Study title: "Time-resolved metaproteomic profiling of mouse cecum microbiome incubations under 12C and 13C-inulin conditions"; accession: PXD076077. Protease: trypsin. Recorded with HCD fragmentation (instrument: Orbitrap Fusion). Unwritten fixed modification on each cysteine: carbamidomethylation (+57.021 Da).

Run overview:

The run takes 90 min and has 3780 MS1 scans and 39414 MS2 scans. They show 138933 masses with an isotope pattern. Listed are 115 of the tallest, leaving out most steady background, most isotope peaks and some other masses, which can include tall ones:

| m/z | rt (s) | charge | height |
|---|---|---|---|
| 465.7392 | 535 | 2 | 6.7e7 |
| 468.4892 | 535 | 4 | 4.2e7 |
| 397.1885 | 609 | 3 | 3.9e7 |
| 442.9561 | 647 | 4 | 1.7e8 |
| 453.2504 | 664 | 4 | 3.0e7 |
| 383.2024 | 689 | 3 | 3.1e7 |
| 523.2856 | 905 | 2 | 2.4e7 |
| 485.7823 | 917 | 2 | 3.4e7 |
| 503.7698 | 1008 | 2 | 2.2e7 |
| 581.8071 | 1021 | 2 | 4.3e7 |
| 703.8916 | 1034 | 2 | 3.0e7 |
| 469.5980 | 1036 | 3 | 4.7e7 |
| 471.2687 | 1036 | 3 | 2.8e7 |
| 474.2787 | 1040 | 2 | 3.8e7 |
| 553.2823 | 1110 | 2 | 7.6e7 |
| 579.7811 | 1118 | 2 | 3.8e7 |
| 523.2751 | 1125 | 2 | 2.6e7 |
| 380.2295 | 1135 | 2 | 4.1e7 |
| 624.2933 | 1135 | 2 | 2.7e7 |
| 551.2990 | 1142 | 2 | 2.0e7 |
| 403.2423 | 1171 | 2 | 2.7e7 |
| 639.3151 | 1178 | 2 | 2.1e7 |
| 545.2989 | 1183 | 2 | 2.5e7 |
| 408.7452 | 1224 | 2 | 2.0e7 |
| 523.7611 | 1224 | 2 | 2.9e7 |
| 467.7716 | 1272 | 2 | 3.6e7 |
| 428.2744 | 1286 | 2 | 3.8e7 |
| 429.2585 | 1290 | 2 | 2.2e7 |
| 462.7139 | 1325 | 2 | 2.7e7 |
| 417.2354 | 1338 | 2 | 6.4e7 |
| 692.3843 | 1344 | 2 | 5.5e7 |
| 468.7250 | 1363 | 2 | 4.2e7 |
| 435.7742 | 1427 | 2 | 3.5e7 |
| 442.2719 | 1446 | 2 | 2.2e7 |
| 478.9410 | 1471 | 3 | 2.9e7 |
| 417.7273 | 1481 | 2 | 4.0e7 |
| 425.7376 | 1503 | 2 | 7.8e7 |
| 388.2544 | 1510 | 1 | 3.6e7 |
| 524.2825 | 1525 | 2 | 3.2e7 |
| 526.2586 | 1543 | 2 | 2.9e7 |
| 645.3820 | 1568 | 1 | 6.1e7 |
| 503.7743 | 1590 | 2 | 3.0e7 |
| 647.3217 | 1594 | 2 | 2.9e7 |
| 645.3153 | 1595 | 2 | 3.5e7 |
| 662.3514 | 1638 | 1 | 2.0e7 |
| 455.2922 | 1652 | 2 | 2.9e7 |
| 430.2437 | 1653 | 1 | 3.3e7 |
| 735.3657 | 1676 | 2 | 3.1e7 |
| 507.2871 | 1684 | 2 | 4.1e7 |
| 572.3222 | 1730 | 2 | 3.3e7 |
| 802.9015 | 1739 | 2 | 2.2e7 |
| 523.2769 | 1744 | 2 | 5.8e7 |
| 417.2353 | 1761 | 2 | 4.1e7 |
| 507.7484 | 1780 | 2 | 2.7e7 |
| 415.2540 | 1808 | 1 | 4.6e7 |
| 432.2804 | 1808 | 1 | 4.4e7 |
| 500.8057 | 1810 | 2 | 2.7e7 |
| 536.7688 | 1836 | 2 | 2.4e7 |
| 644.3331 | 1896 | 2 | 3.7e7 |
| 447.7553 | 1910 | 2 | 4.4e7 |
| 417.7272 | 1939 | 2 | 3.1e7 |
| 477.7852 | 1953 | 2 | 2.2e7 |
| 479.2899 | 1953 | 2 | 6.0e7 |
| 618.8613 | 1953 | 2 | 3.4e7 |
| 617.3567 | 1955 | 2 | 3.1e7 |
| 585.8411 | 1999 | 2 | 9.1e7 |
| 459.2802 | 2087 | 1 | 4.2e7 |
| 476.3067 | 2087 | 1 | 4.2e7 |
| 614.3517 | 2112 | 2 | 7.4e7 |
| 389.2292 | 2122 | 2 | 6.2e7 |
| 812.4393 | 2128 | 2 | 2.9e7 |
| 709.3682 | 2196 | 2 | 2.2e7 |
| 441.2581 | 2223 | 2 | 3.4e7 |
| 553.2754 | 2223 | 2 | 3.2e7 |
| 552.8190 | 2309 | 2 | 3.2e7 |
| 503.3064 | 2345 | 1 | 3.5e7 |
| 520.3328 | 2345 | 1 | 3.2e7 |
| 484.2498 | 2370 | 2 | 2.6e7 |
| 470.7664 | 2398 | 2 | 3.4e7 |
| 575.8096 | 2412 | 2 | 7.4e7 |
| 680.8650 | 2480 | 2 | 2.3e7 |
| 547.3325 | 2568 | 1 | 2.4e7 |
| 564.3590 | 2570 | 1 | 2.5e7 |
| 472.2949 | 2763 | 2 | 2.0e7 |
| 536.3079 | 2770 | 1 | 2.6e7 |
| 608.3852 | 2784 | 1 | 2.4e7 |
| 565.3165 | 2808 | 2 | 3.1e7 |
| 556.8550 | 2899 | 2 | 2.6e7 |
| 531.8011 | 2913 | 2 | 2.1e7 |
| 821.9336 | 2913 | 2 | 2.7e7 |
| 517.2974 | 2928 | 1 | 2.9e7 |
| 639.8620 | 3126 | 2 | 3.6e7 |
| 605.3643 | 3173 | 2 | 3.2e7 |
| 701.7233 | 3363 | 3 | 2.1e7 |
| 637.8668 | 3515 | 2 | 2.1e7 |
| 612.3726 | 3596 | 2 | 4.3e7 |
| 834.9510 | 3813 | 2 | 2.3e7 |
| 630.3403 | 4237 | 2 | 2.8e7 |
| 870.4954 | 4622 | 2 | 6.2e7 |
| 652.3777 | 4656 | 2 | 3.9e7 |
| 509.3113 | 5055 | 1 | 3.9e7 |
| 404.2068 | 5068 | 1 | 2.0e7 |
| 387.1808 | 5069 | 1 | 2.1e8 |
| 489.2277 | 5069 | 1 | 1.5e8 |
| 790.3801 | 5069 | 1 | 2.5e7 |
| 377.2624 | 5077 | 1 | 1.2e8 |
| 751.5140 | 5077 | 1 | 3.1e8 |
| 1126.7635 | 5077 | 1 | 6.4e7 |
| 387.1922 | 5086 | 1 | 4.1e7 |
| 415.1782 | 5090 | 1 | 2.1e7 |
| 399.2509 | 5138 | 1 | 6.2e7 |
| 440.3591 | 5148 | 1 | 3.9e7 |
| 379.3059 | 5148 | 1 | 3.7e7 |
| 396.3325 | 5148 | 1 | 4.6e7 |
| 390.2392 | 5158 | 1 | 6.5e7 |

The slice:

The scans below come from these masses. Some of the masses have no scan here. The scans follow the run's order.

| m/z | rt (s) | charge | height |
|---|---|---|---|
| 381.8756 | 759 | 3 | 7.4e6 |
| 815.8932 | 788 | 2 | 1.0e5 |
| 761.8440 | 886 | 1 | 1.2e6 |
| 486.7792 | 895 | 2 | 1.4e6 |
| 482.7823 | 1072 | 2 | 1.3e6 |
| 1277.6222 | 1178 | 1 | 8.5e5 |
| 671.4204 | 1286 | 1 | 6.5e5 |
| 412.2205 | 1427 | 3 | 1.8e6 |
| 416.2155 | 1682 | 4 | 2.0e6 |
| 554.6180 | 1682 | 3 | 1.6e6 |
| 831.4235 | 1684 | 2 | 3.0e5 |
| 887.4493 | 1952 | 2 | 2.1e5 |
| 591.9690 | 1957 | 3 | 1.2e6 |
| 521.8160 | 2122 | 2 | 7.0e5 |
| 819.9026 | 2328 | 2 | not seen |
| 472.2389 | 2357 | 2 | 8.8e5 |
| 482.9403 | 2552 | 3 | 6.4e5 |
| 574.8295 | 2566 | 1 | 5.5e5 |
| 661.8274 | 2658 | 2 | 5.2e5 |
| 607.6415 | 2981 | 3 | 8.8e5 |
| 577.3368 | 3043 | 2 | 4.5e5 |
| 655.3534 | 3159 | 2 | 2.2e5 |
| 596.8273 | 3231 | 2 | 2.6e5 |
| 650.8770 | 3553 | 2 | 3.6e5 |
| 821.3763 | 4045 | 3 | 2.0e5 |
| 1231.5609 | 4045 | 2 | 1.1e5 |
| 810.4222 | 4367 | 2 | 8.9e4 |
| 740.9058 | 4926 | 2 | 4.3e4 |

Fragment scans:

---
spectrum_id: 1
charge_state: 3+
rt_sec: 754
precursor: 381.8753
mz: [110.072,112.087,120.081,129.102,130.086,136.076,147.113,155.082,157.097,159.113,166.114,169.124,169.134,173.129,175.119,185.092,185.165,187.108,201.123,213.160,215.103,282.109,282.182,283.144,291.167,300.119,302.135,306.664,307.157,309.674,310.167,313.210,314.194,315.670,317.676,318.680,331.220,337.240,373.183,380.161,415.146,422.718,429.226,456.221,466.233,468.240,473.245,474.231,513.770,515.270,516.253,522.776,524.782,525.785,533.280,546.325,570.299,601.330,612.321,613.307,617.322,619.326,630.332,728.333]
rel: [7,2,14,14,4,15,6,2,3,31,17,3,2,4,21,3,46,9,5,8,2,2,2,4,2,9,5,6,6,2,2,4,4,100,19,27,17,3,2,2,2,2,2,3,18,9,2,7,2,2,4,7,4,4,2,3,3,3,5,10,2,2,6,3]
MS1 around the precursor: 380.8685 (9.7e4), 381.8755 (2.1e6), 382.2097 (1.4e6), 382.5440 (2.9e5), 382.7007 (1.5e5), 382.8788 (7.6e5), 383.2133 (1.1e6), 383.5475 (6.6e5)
What it could be:
* VLSVDPSDRR	0.99
Matched peaks:
112.087 R-NH3 immonium
157.097 PS-CO internal
159.113 SV-CO internal
166.114 y2 2+
173.129 LS-CO internal
175.119 y1
185.092 PS internal
185.165 a2
187.108 SV internal
201.123 LS internal
213.160 b2
215.103 VD internal
282.109 DPS-H2O internal
282.182 b3-H2O
300.119 DPS internal
302.135 SVD internal
306.664 y5-H2O 2+
307.157 y5-NH3 2+
313.210 y2-H2O
314.194 y2-NH3
315.670 y5 2+
331.220 y2
373.183 y6 2+
415.146 DPSD internal
422.718 y7 2+
456.221 PSDR internal
466.233 y8 2+
513.770 y9-H2O 2+
515.270 y4-H2O
516.253 y4-NH3
522.776 y9 2+
533.280 y4
612.321 y5-H2O
613.307 y5-NH3
630.332 y5
728.333 y6-NH3

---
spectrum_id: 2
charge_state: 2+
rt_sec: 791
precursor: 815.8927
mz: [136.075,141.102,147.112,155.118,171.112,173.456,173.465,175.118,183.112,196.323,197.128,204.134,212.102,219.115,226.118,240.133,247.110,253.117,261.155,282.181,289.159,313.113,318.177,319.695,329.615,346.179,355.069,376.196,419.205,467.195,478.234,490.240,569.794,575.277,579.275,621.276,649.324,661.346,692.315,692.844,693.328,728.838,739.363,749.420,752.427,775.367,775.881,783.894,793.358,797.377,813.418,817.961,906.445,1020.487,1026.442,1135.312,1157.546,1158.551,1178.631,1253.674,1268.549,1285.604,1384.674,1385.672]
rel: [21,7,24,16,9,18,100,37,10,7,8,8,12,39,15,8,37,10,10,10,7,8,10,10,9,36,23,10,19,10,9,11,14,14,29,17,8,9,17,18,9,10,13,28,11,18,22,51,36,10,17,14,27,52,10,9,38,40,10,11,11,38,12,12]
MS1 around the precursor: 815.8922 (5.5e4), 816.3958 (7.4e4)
What it could be:
* M[+15.9949]VVQHNLTAMNSNR	0.99
Matched peaks:
175.118 y1
183.112 b2-CH4SO
219.115 a2
247.110 b2
282.181 b3-CH4SO
289.159 y2
346.179 b3
376.196 y3
490.240 y4
579.275 y10 2+
621.276 y5
692.315 y6
692.844 y12 2+
728.838 b13 2+
783.894 prec-CH4SO 2+
793.358 y7
906.445 y8
1020.487 y9
1157.546 y10
1158.551 y10 M+1
1285.604 y11
1384.674 y12
1385.672 y12 M+1

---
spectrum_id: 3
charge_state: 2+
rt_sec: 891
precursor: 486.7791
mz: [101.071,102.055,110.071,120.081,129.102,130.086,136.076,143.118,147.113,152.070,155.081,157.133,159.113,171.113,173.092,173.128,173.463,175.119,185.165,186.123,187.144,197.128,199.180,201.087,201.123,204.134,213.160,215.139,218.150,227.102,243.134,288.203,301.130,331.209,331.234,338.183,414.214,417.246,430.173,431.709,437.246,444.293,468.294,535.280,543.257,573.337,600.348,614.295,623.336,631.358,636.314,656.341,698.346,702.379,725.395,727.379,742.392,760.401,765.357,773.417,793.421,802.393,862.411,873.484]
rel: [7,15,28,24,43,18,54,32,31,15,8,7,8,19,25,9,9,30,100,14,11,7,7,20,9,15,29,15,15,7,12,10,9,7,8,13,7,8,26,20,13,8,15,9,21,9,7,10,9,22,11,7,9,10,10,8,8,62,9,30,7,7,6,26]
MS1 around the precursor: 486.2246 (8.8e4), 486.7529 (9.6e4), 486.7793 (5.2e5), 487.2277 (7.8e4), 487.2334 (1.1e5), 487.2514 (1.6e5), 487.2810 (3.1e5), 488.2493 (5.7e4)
What it could be:
* VLEYHIAK	0.99
Matched peaks:
102.055 E immonium
110.071 H immonium
129.102 y1-H2O
130.086 y1-NH3
136.076 Y immonium
147.113 y1
185.165 a2
201.123 y2-NH3
213.160 b2
215.139 LE-CO internal
218.150 y2
243.134 LE internal
301.130 YH internal
331.234 y3
414.214 YHI internal
430.173 EYH internal
437.246 y7 2+
468.294 y4
543.257 LEYH internal
631.358 y5
742.392 y6-H2O
760.401 y6
873.484 y7

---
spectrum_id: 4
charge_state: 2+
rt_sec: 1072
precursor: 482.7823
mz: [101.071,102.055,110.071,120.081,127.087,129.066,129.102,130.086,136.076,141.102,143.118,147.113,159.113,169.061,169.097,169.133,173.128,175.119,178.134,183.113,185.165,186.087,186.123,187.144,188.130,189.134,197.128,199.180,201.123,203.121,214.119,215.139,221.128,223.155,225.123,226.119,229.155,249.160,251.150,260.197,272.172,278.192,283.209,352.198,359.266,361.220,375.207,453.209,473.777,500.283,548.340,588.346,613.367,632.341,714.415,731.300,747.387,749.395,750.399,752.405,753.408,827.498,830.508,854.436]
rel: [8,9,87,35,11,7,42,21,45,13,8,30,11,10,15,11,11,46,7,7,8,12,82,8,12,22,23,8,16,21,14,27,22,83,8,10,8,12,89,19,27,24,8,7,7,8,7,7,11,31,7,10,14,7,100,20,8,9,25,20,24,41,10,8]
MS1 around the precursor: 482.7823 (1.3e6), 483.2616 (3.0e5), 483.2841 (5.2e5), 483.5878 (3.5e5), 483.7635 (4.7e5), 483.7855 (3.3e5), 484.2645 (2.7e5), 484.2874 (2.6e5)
What it could be:
* HITIPVER	0.98
Matched peaks:
102.055 E immonium
110.071 H immonium
175.119 y1
223.155 a2
251.150 b2
352.198 b3
473.777 prec-H2O 2+
500.283 y4
613.367 y5
714.415 y6
827.498 y7

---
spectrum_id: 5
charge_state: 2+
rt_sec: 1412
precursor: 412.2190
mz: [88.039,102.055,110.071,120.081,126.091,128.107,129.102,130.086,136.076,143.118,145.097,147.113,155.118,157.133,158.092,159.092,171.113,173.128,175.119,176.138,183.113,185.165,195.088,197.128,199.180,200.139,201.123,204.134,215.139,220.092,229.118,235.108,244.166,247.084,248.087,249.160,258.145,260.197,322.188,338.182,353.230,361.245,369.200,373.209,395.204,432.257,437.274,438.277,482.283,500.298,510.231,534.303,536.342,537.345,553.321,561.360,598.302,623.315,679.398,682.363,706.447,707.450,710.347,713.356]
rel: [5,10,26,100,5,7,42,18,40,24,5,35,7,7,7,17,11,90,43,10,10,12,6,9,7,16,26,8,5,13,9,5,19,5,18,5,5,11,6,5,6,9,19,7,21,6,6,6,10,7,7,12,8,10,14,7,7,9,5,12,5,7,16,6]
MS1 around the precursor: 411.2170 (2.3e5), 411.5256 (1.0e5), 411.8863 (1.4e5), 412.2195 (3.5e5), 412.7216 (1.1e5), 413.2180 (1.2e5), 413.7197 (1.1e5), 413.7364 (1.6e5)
What it could be: not identified

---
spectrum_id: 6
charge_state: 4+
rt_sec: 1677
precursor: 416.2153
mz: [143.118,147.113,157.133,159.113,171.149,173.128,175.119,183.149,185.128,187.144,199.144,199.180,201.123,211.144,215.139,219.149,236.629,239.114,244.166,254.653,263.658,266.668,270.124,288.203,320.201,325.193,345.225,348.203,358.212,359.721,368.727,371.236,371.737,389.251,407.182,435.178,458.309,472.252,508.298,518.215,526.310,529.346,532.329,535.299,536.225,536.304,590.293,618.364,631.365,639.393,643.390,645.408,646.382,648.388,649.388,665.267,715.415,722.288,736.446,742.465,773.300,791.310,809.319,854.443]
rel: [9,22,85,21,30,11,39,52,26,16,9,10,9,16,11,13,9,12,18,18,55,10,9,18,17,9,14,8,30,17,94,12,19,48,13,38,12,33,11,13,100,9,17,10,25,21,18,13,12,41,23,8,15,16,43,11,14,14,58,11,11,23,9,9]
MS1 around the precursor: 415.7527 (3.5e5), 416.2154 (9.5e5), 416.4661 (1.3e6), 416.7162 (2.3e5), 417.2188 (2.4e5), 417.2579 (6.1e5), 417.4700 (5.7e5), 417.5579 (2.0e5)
What it could be:
* EWHTEGSVPLHTLR	0.90
Matched peaks:
175.119 y1
183.149 PL-CO internal
187.144 TL-CO internal
211.144 PL internal
215.139 TL internal
239.114 HT internal
254.653 y4-H2O 2+
263.658 y4 2+
288.203 y2
320.201 y5 2+
348.203 PLH internal
359.721 y6-H2O 2+
368.727 y6 2+
389.251 y3
435.178 b3-H2O
508.298 y4-H2O
526.310 y4
536.225 b4-H2O
639.393 y5
665.267 b5-H2O
722.288 b6-H2O
736.446 y6
809.319 b7-H2O

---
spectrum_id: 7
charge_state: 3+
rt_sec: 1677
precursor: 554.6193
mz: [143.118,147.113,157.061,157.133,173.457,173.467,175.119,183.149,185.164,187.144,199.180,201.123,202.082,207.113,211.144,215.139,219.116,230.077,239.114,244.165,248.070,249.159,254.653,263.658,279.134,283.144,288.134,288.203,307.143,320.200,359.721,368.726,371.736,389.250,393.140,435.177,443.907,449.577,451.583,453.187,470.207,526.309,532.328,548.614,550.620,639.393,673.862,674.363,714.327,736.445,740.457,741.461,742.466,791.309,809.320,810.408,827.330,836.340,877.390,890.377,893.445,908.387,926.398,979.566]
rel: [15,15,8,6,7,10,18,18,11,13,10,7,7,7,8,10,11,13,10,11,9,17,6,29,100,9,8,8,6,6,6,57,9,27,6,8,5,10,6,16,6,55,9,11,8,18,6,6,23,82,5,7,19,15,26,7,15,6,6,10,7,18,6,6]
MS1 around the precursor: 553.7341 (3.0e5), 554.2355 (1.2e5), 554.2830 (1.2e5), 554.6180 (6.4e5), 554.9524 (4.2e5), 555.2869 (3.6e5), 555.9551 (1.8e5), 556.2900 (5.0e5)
The same neutral mass as scan 6, at another charge and at about the same time. The peaks in common include that scan's y2, y3, y4, y4 2+, y5, y5 2+, y6 and y6 2+.
What it could be:
* EWHTEGSVPLHTLR	0.99
Matched peaks:
175.119 y1
183.149 PL-CO internal
187.144 TL-CO internal
211.144 PL internal
215.139 TL internal
239.114 HT internal
254.653 y4-H2O 2+
263.658 y4 2+
288.134 a2
288.203 y2
320.200 y5 2+
359.721 y6-H2O 2+
368.726 y6 2+
389.250 y3
435.177 b3-H2O
449.577 y12 3+
453.187 b3
526.309 y4
548.614 prec-H2O 3+
639.393 y5
673.862 y12 2+
674.363 y12 2+ M+1
736.445 y6
809.320 b7-H2O
827.330 b7
908.387 b8-H2O
926.398 b8
979.566 y9

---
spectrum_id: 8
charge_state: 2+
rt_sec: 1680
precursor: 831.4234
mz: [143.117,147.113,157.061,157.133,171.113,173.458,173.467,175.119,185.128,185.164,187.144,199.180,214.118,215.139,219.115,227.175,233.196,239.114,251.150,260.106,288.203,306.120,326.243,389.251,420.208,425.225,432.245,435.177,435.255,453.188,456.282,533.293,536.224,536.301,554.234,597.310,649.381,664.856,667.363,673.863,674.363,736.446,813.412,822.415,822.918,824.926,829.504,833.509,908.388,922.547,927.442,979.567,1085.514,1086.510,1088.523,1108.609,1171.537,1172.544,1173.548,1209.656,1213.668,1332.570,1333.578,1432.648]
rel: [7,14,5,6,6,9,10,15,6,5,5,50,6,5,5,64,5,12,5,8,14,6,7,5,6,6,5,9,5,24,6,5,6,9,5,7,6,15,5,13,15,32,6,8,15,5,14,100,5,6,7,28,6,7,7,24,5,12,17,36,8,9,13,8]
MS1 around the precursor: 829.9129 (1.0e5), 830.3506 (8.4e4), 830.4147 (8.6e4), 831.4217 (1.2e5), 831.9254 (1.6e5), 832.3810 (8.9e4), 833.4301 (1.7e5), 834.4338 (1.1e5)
Same neutral mass as scan 6, at another charge and at about the same time. The peaks in common include scan 6's y1, y2, y3 and y6.
What it could be:
* EWHTEGSVPLHTLR	0.99
Matched peaks:
175.119 y1
288.203 y2
389.251 y3
435.177 b3-H2O
453.188 b3
536.224 b4-H2O
554.234 b4
664.856 y12-H2O 2+
673.863 y12 2+
674.363 y12 2+ M+1
736.446 y6
822.415 prec-H2O 2+
822.918 prec-H2O 2+ M+1
908.388 b8-H2O
922.547 y8
979.567 y9
1108.609 y10
1209.656 y11

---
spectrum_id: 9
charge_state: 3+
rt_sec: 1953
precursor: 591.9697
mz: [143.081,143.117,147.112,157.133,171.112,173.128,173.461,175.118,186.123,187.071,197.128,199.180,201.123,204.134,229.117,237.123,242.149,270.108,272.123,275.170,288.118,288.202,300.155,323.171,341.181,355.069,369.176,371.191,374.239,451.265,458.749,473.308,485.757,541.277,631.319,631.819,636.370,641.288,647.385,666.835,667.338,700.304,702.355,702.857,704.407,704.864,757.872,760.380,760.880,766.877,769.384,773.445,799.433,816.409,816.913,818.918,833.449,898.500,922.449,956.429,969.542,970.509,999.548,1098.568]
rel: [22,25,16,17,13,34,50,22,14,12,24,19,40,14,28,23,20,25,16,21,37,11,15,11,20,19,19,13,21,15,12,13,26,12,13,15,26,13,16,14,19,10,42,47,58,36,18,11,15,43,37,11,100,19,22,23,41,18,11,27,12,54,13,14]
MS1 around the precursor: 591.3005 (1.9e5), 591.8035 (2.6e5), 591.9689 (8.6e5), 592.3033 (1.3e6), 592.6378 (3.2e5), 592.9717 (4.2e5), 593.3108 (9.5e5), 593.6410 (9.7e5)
What it could be:
* AAVEAAYEHQGPVYLR	0.99
Matched peaks:
143.081 b2
175.118 y1
242.149 b3
272.123 EAA internal
288.202 y2
300.155 AVE internal
371.191 b4
451.265 y3
541.277 y9-NH3 2+
631.319 y10 2+
631.819 y10 2+ M+1
647.385 y5
666.835 y11 2+
667.338 y11 2+ M+1
702.355 y12 2+
702.857 y12 2+ M+1
704.407 y6
757.872 y13-H2O 2+
766.877 y13 2+
816.409 y14 2+
816.913 y14 2+ M+1
1098.568 y9

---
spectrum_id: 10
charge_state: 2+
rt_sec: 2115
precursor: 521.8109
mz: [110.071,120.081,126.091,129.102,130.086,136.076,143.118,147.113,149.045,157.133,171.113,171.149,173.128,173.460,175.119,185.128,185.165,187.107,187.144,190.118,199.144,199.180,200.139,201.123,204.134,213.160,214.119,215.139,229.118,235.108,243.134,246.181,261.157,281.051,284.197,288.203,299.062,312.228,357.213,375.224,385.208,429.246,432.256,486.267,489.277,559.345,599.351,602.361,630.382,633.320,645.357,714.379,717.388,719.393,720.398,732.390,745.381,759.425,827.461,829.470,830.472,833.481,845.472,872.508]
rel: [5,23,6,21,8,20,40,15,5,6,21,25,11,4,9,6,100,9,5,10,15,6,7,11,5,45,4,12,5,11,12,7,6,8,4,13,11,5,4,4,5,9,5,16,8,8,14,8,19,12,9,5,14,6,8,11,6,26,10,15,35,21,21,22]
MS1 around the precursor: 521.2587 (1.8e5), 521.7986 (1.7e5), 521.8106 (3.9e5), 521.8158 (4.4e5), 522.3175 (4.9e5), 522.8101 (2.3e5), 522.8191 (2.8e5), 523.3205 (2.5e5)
What it could be:
* AVIEAAIEVK	0.99
Matched peaks:
129.102 y1-H2O
130.086 y1-NH3
143.118 a2
147.113 y1
171.113 b2
246.181 y2
284.197 b3
357.213 y3-H2O
375.224 y3
385.208 IEAA internal
559.345 y5
630.382 y6
759.425 y7
872.508 y8

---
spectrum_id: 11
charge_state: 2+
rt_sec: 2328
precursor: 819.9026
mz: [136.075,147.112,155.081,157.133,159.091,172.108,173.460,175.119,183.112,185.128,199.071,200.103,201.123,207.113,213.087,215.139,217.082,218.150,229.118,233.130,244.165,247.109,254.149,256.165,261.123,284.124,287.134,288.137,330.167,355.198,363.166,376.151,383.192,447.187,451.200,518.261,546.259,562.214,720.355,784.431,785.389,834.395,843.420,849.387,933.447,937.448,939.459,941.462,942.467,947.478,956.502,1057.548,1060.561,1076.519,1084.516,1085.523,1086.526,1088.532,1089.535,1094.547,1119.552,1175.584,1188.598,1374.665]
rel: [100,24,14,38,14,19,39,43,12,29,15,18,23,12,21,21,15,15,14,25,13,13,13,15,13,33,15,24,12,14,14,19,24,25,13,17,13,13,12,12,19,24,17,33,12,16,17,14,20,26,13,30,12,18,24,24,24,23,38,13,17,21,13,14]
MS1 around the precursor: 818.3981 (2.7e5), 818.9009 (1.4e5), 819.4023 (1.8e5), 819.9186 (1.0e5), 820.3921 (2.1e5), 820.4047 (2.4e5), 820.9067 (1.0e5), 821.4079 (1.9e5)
What it could be:
* QAYTDLINSEATNAK	0.99
Matched peaks:
136.075 Y immonium
147.112 y1
172.108 a2
200.103 b2
201.123 y2-NH3
218.150 y2
287.134 ATN internal
330.167 TDL internal
363.166 b3
447.187 b4-NH3
562.214 b5-NH3
720.355 y7
834.395 y8
947.478 y9
1060.561 y10
1175.584 y11

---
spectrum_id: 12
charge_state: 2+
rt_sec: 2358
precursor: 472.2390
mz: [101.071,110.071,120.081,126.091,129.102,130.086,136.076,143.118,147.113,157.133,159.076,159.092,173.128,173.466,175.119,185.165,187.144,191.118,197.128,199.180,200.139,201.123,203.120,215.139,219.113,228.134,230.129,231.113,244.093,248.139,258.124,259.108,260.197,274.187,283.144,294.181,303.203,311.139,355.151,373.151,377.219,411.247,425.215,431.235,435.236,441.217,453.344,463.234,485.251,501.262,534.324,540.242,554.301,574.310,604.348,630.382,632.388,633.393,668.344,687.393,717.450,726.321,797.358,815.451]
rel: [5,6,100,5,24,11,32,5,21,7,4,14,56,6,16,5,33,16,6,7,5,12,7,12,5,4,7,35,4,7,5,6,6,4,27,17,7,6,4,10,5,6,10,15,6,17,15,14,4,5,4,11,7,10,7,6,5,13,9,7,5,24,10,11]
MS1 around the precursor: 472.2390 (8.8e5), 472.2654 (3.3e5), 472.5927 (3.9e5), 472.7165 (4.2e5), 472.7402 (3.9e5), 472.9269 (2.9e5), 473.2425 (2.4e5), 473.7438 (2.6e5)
What it could be:
* QFNLM[+15.9949]FK	0.99
Matched peaks:
101.071 a1
120.081 F immonium
129.102 y1-H2O
130.086 y1-NH3
147.113 y1
248.139 a2
258.124 b2-H2O
259.108 b2-NH3
294.181 y2
373.151 b3-NH3
377.219 y3-CH4SO
441.217 y3
463.234 prec-H2O 2+
485.251 b4-H2O
554.301 y4
604.348 y5-CH4SO
668.344 y5
797.358 b6

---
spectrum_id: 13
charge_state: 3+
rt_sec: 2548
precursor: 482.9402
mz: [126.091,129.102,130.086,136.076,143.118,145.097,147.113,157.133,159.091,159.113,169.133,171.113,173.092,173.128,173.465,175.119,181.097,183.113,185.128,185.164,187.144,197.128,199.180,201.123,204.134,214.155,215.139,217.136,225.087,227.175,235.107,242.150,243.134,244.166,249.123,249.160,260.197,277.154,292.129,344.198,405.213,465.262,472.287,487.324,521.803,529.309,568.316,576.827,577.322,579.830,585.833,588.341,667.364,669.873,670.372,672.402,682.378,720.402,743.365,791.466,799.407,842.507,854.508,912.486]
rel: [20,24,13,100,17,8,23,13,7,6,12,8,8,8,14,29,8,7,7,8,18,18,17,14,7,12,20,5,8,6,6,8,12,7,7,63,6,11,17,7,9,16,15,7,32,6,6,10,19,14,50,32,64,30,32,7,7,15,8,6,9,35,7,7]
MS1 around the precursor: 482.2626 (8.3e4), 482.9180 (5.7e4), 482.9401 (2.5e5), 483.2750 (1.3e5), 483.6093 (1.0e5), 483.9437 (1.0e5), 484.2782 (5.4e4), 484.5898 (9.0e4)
What it could be:
* IYQIIEEINRR	0.95
Matched peaks:
136.076 Y immonium
175.119 y1
199.180 II-CO internal
214.155 QI-CO internal
215.139 IE-CO internal
227.175 II internal
242.150 QI internal
243.134 IE internal
249.160 a2
277.154 b2
292.129 YQ internal
344.198 y5 2+
405.213 b3
465.262 y7 2+
521.803 y8 2+
576.827 y9-H2O 2+
577.322 y9-NH3 2+
585.833 y9 2+
667.364 y10 2+
799.407 y6-NH3
912.486 y7-NH3

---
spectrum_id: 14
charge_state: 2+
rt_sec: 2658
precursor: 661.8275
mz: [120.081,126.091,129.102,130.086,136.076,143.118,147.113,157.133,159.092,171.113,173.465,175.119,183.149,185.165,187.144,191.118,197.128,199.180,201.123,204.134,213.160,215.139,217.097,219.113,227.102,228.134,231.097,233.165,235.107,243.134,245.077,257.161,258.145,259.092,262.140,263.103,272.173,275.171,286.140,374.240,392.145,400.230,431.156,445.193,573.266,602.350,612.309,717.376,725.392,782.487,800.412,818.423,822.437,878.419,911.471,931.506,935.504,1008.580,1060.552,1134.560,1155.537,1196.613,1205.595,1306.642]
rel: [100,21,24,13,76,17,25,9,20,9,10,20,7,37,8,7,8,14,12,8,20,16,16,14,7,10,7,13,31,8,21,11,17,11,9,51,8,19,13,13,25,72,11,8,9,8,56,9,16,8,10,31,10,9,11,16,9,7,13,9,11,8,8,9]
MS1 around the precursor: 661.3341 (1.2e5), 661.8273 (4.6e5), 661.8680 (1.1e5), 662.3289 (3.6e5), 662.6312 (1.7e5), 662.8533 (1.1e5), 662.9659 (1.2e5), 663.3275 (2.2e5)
What it could be:
* FDELTDDLVQK	0.99
Matched peaks:
120.081 F immonium
129.102 y1-H2O
130.086 y1-NH3
147.113 y1
235.107 a2
257.161 y2-H2O
258.145 y2-NH3
263.103 b2
275.171 y2
374.240 y3
392.145 b3
445.193 LTDD internal
602.350 y5
717.376 y6
800.412 y7-H2O
818.423 y7
931.506 y8
1060.552 y9

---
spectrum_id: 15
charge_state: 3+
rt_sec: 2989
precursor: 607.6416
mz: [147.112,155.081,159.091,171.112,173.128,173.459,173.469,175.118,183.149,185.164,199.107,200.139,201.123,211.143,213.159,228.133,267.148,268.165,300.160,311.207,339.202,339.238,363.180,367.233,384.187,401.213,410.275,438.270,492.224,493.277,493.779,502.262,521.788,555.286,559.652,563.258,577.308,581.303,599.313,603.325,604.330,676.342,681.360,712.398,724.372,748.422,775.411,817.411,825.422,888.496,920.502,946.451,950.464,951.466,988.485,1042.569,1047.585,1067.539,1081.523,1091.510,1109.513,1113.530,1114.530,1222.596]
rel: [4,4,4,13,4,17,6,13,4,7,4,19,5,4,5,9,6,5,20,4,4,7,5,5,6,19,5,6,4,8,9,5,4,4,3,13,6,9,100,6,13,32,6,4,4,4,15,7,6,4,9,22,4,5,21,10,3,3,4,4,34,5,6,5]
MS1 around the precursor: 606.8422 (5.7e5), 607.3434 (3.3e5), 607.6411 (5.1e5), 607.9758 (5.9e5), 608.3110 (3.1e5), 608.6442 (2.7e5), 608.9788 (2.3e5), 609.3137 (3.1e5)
What it could be:
* KLMETVDEYIPTPER	0.99
Matched peaks:
171.112 PT-CO internal
173.128 TV-CO internal
175.118 y1
183.149 IP-CO internal
199.107 PT internal
201.123 TV internal
211.143 IP internal
300.160 y5 2+
384.187 y3-NH3
401.213 y3
502.262 b4
581.303 y5-H2O
599.313 y5
712.398 y6
817.411 b7
946.451 b8
1081.523 a9
1091.510 b9-H2O
1109.513 b9
1222.596 b10

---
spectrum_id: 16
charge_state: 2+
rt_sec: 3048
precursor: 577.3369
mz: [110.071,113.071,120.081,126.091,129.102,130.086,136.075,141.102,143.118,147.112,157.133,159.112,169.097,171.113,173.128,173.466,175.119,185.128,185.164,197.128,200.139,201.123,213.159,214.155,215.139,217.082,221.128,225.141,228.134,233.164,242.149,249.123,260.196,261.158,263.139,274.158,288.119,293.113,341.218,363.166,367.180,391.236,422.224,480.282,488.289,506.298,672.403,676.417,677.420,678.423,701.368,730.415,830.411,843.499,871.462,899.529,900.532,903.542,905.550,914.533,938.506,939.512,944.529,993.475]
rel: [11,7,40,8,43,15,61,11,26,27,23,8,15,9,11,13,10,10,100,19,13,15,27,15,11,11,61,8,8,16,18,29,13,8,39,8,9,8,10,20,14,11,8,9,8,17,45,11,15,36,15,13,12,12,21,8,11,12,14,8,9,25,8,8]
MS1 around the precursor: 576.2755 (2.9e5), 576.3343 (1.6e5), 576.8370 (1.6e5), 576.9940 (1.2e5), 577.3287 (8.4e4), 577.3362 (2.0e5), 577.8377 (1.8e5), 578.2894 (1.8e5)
What it could be:
* AAPALLEPIMK	0.90
Matched peaks:
129.102 y1-H2O
130.086 y1-NH3
147.112 y1
391.236 y3
488.289 y4
506.298 y9 2+
730.415 y6
843.499 y7
914.533 y8

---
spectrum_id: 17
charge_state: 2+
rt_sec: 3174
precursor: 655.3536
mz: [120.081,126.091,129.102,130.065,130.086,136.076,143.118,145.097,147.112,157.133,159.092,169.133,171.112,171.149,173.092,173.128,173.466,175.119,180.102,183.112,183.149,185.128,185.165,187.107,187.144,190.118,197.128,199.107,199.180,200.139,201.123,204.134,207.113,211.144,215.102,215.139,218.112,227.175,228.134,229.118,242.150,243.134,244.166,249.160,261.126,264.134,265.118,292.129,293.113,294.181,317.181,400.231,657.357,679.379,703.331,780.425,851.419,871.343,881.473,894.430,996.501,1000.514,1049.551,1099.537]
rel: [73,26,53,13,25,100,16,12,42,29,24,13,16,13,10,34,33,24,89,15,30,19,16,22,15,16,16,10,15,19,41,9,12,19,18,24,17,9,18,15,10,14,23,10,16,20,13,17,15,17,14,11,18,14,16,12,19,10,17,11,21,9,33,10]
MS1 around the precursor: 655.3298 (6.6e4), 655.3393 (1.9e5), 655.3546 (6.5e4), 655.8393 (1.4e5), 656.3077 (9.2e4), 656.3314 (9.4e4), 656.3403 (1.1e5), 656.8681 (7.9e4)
What it could be:
* LSLDTTGQSLFK	0.99
Matched peaks:
120.081 F immonium
129.102 y1-H2O
130.086 y1-NH3
147.112 y1
173.128 a2
183.112 b2-H2O
201.123 b2
294.181 y2
679.379 y6
780.425 y7
881.473 y8
996.501 y9

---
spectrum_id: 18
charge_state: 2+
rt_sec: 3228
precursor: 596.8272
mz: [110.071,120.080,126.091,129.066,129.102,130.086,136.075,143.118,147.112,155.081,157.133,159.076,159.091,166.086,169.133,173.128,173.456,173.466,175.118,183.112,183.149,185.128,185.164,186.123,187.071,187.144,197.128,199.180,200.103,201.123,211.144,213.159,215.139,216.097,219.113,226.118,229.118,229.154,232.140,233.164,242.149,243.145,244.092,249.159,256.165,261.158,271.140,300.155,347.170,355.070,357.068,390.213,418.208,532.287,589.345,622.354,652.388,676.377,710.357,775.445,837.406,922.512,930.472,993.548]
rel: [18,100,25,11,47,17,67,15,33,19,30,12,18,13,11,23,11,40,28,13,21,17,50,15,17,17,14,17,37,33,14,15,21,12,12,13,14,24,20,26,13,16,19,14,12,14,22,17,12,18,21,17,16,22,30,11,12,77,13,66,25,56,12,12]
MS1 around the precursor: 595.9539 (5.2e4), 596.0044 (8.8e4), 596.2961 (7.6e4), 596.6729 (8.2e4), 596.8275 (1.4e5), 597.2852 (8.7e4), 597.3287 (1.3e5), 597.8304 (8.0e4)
What it could be:
* AGAAFVSPFIGR	0.99
Matched peaks:
120.080 F immonium
129.066 b2
175.118 y1
200.103 b3
232.140 y2
243.145 a4
271.140 b4
347.170 GAAF internal
390.213 a5
418.208 b5
589.345 y5
676.377 y6
775.445 y7
922.512 y8
993.548 y9

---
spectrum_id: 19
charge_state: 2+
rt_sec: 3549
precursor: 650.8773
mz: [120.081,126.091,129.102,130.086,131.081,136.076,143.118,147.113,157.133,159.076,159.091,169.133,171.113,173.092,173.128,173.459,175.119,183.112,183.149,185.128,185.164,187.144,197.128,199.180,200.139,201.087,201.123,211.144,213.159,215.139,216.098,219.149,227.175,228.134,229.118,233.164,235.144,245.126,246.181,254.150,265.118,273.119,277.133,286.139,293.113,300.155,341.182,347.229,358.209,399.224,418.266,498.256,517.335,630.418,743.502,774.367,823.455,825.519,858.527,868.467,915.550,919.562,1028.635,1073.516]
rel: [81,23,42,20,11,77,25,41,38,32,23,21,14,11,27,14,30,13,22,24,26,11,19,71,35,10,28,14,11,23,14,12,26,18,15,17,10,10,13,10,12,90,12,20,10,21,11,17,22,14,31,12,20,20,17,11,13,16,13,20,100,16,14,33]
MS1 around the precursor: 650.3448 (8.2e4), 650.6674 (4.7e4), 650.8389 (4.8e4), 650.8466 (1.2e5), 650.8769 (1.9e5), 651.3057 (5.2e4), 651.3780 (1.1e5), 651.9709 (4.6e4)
What it could be:
* TGNIGDIIVATVK	0.99
Matched peaks:
129.102 y1-H2O
130.086 y1-NH3
131.081 a2
147.113 y1
159.076 b2
245.126 a3
246.181 y2
273.119 b3
286.139 IGD internal
347.229 y3
399.224 IGDI internal
418.266 y4
517.335 y5
630.418 y6
743.502 y7
858.527 y8
915.550 y9
1028.635 y10

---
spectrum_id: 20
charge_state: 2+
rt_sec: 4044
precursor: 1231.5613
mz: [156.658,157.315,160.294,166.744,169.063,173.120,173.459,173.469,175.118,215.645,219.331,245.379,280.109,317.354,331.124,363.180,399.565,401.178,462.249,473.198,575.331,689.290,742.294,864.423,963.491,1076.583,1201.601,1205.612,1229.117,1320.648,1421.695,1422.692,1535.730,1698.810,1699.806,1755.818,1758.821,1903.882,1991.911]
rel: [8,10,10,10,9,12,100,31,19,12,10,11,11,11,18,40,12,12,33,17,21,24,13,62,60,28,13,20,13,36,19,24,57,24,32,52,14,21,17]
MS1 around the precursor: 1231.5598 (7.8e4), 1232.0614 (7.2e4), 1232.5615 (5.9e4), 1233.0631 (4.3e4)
What it could be:
* AASNESFGYNTDEIVSSDIVGMR	0.99
Matched peaks:
175.118 y1
331.124 SNE internal
363.180 y3
462.249 y4
473.198 b5
575.331 y5
689.290 b7-H2O
864.423 y8
963.491 y9
1076.583 y10
1205.612 y11
1320.648 y12
1421.695 y13
1422.692 y13 M+1
1535.730 y14
1698.810 y15
1699.806 y15 M+1
1755.818 y16

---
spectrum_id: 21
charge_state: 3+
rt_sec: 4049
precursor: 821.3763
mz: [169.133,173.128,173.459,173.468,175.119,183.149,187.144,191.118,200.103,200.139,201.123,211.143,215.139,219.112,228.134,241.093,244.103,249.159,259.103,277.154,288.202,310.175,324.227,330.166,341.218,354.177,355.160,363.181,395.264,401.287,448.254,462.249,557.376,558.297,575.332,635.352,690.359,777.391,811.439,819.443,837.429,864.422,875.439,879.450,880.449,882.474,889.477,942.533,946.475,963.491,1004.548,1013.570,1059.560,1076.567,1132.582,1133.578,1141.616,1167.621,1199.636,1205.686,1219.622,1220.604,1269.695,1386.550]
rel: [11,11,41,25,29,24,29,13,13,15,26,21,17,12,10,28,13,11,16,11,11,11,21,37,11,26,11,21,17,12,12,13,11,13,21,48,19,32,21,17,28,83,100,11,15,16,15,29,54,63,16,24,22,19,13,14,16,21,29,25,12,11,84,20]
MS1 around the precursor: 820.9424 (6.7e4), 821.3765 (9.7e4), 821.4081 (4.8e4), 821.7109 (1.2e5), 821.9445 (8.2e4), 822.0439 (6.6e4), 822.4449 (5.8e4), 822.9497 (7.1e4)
Same neutral mass as scan 20, in a different charge state and at about the same time. The peaks in common include that scan's y1, y3, y4, y5, y8, y9 and y10.
What it could be:
* AASNESFGYNTDEIVSSDIVGMR	0.90
Matched peaks:
175.119 y1
363.181 y3
462.249 y4
575.332 y5
690.359 y6
777.391 y7
864.422 y8
963.491 y9
1076.567 y10
1386.550 b13
Apparently also in the isolation window: TLDLGEAGDNVGVLLR, charge 2, m/z 821.44; its peaks: b2 215.139, y2 288.202, b3 330.166, y3 401.287, y5 557.376, y9 942.533, y10 1013.570, y12 1199.636

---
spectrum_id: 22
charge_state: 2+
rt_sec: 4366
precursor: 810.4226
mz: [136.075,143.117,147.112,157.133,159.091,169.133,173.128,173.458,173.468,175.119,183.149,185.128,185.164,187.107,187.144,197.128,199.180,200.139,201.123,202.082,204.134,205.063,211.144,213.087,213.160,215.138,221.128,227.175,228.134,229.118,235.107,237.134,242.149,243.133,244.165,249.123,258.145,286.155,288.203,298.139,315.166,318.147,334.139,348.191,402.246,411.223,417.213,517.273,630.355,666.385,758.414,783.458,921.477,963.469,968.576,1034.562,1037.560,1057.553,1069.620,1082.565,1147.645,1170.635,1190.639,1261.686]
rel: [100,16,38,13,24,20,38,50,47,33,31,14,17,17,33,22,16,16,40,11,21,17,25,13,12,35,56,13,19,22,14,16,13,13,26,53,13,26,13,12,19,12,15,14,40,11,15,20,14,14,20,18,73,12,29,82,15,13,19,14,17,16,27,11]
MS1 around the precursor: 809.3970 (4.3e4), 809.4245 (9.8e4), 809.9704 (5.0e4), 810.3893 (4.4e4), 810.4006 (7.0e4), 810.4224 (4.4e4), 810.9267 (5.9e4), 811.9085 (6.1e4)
What it could be:
* GDVSNIIYQIDGGLR	0.99
Matched peaks:
136.075 Y immonium
175.119 y1
228.134 GGL internal
288.203 y2
315.166 SNI internal
402.246 y4
517.273 y5
630.355 y6
758.414 y7
921.477 y8
1034.562 y9
1147.645 y10
1261.686 y11

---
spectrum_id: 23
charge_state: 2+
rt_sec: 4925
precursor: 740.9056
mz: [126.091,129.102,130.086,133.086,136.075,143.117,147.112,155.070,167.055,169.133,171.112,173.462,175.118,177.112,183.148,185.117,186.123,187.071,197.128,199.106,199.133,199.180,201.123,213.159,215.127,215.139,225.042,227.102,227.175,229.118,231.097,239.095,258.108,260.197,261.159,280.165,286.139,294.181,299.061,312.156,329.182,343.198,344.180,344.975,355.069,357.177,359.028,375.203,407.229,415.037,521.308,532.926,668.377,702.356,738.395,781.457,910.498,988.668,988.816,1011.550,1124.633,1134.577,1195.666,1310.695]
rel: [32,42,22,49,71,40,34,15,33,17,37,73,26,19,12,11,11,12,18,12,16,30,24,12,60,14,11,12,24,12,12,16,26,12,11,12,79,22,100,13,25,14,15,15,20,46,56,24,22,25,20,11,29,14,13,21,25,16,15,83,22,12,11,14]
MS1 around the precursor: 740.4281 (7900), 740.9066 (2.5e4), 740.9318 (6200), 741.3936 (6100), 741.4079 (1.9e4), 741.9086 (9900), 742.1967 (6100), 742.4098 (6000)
What it could be:
* VADAITEIFNLFK	0.99
Matched peaks:
129.102 y1-H2O
130.086 y1-NH3
143.117 a2
147.112 y1
171.112 b2
258.108 ADA internal
286.139 b3
294.181 y2
329.182 a4
344.180 ITE internal
357.177 b4
375.203 IFN internal
521.308 y4
668.377 y5
781.457 y6
910.498 y7
1011.550 y8
1124.633 y9
1195.666 y10
1310.695 y11

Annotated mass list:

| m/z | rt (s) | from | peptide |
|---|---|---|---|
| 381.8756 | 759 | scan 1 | VLSVDPSDRR |
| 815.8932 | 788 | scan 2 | M[+15.9949]VVQHNLTAMNSNR |
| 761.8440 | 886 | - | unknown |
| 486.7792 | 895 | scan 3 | VLEYHIAK |
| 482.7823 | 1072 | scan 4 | HITIPVER |
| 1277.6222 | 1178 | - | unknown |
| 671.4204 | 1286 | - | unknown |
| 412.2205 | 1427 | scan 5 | unknown |
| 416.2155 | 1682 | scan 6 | EWHTEGSVPLHTLR |
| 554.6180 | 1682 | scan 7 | EWHTEGSVPLHTLR |
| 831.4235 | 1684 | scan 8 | EWHTEGSVPLHTLR |
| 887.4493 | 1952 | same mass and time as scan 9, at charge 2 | AAVEAAYEHQGPVYLR |
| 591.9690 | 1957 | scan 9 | AAVEAAYEHQGPVYLR |
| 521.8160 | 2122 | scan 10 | AVIEAAIEVK |
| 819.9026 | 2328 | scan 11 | QAYTDLINSEATNAK |
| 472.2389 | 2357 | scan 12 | QFNLM[+15.9949]FK |
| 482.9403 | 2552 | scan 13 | IYQIIEEINRR |
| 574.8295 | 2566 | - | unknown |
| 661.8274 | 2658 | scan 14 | FDELTDDLVQK |
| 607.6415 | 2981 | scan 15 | KLMETVDEYIPTPER |
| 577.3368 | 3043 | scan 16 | AAPALLEPIMK |
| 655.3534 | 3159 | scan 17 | LSLDTTGQSLFK |
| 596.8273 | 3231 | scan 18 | AGAAFVSPFIGR |
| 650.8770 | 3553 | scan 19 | TGNIGDIIVATVK |
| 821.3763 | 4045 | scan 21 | AASNESFGYNTDEIVSSDIVGMR |
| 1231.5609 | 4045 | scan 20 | AASNESFGYNTDEIVSSDIVGMR |
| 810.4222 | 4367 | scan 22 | GDVSNIIYQIDGGLR |
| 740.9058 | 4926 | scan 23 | VADAITEIFNLFK |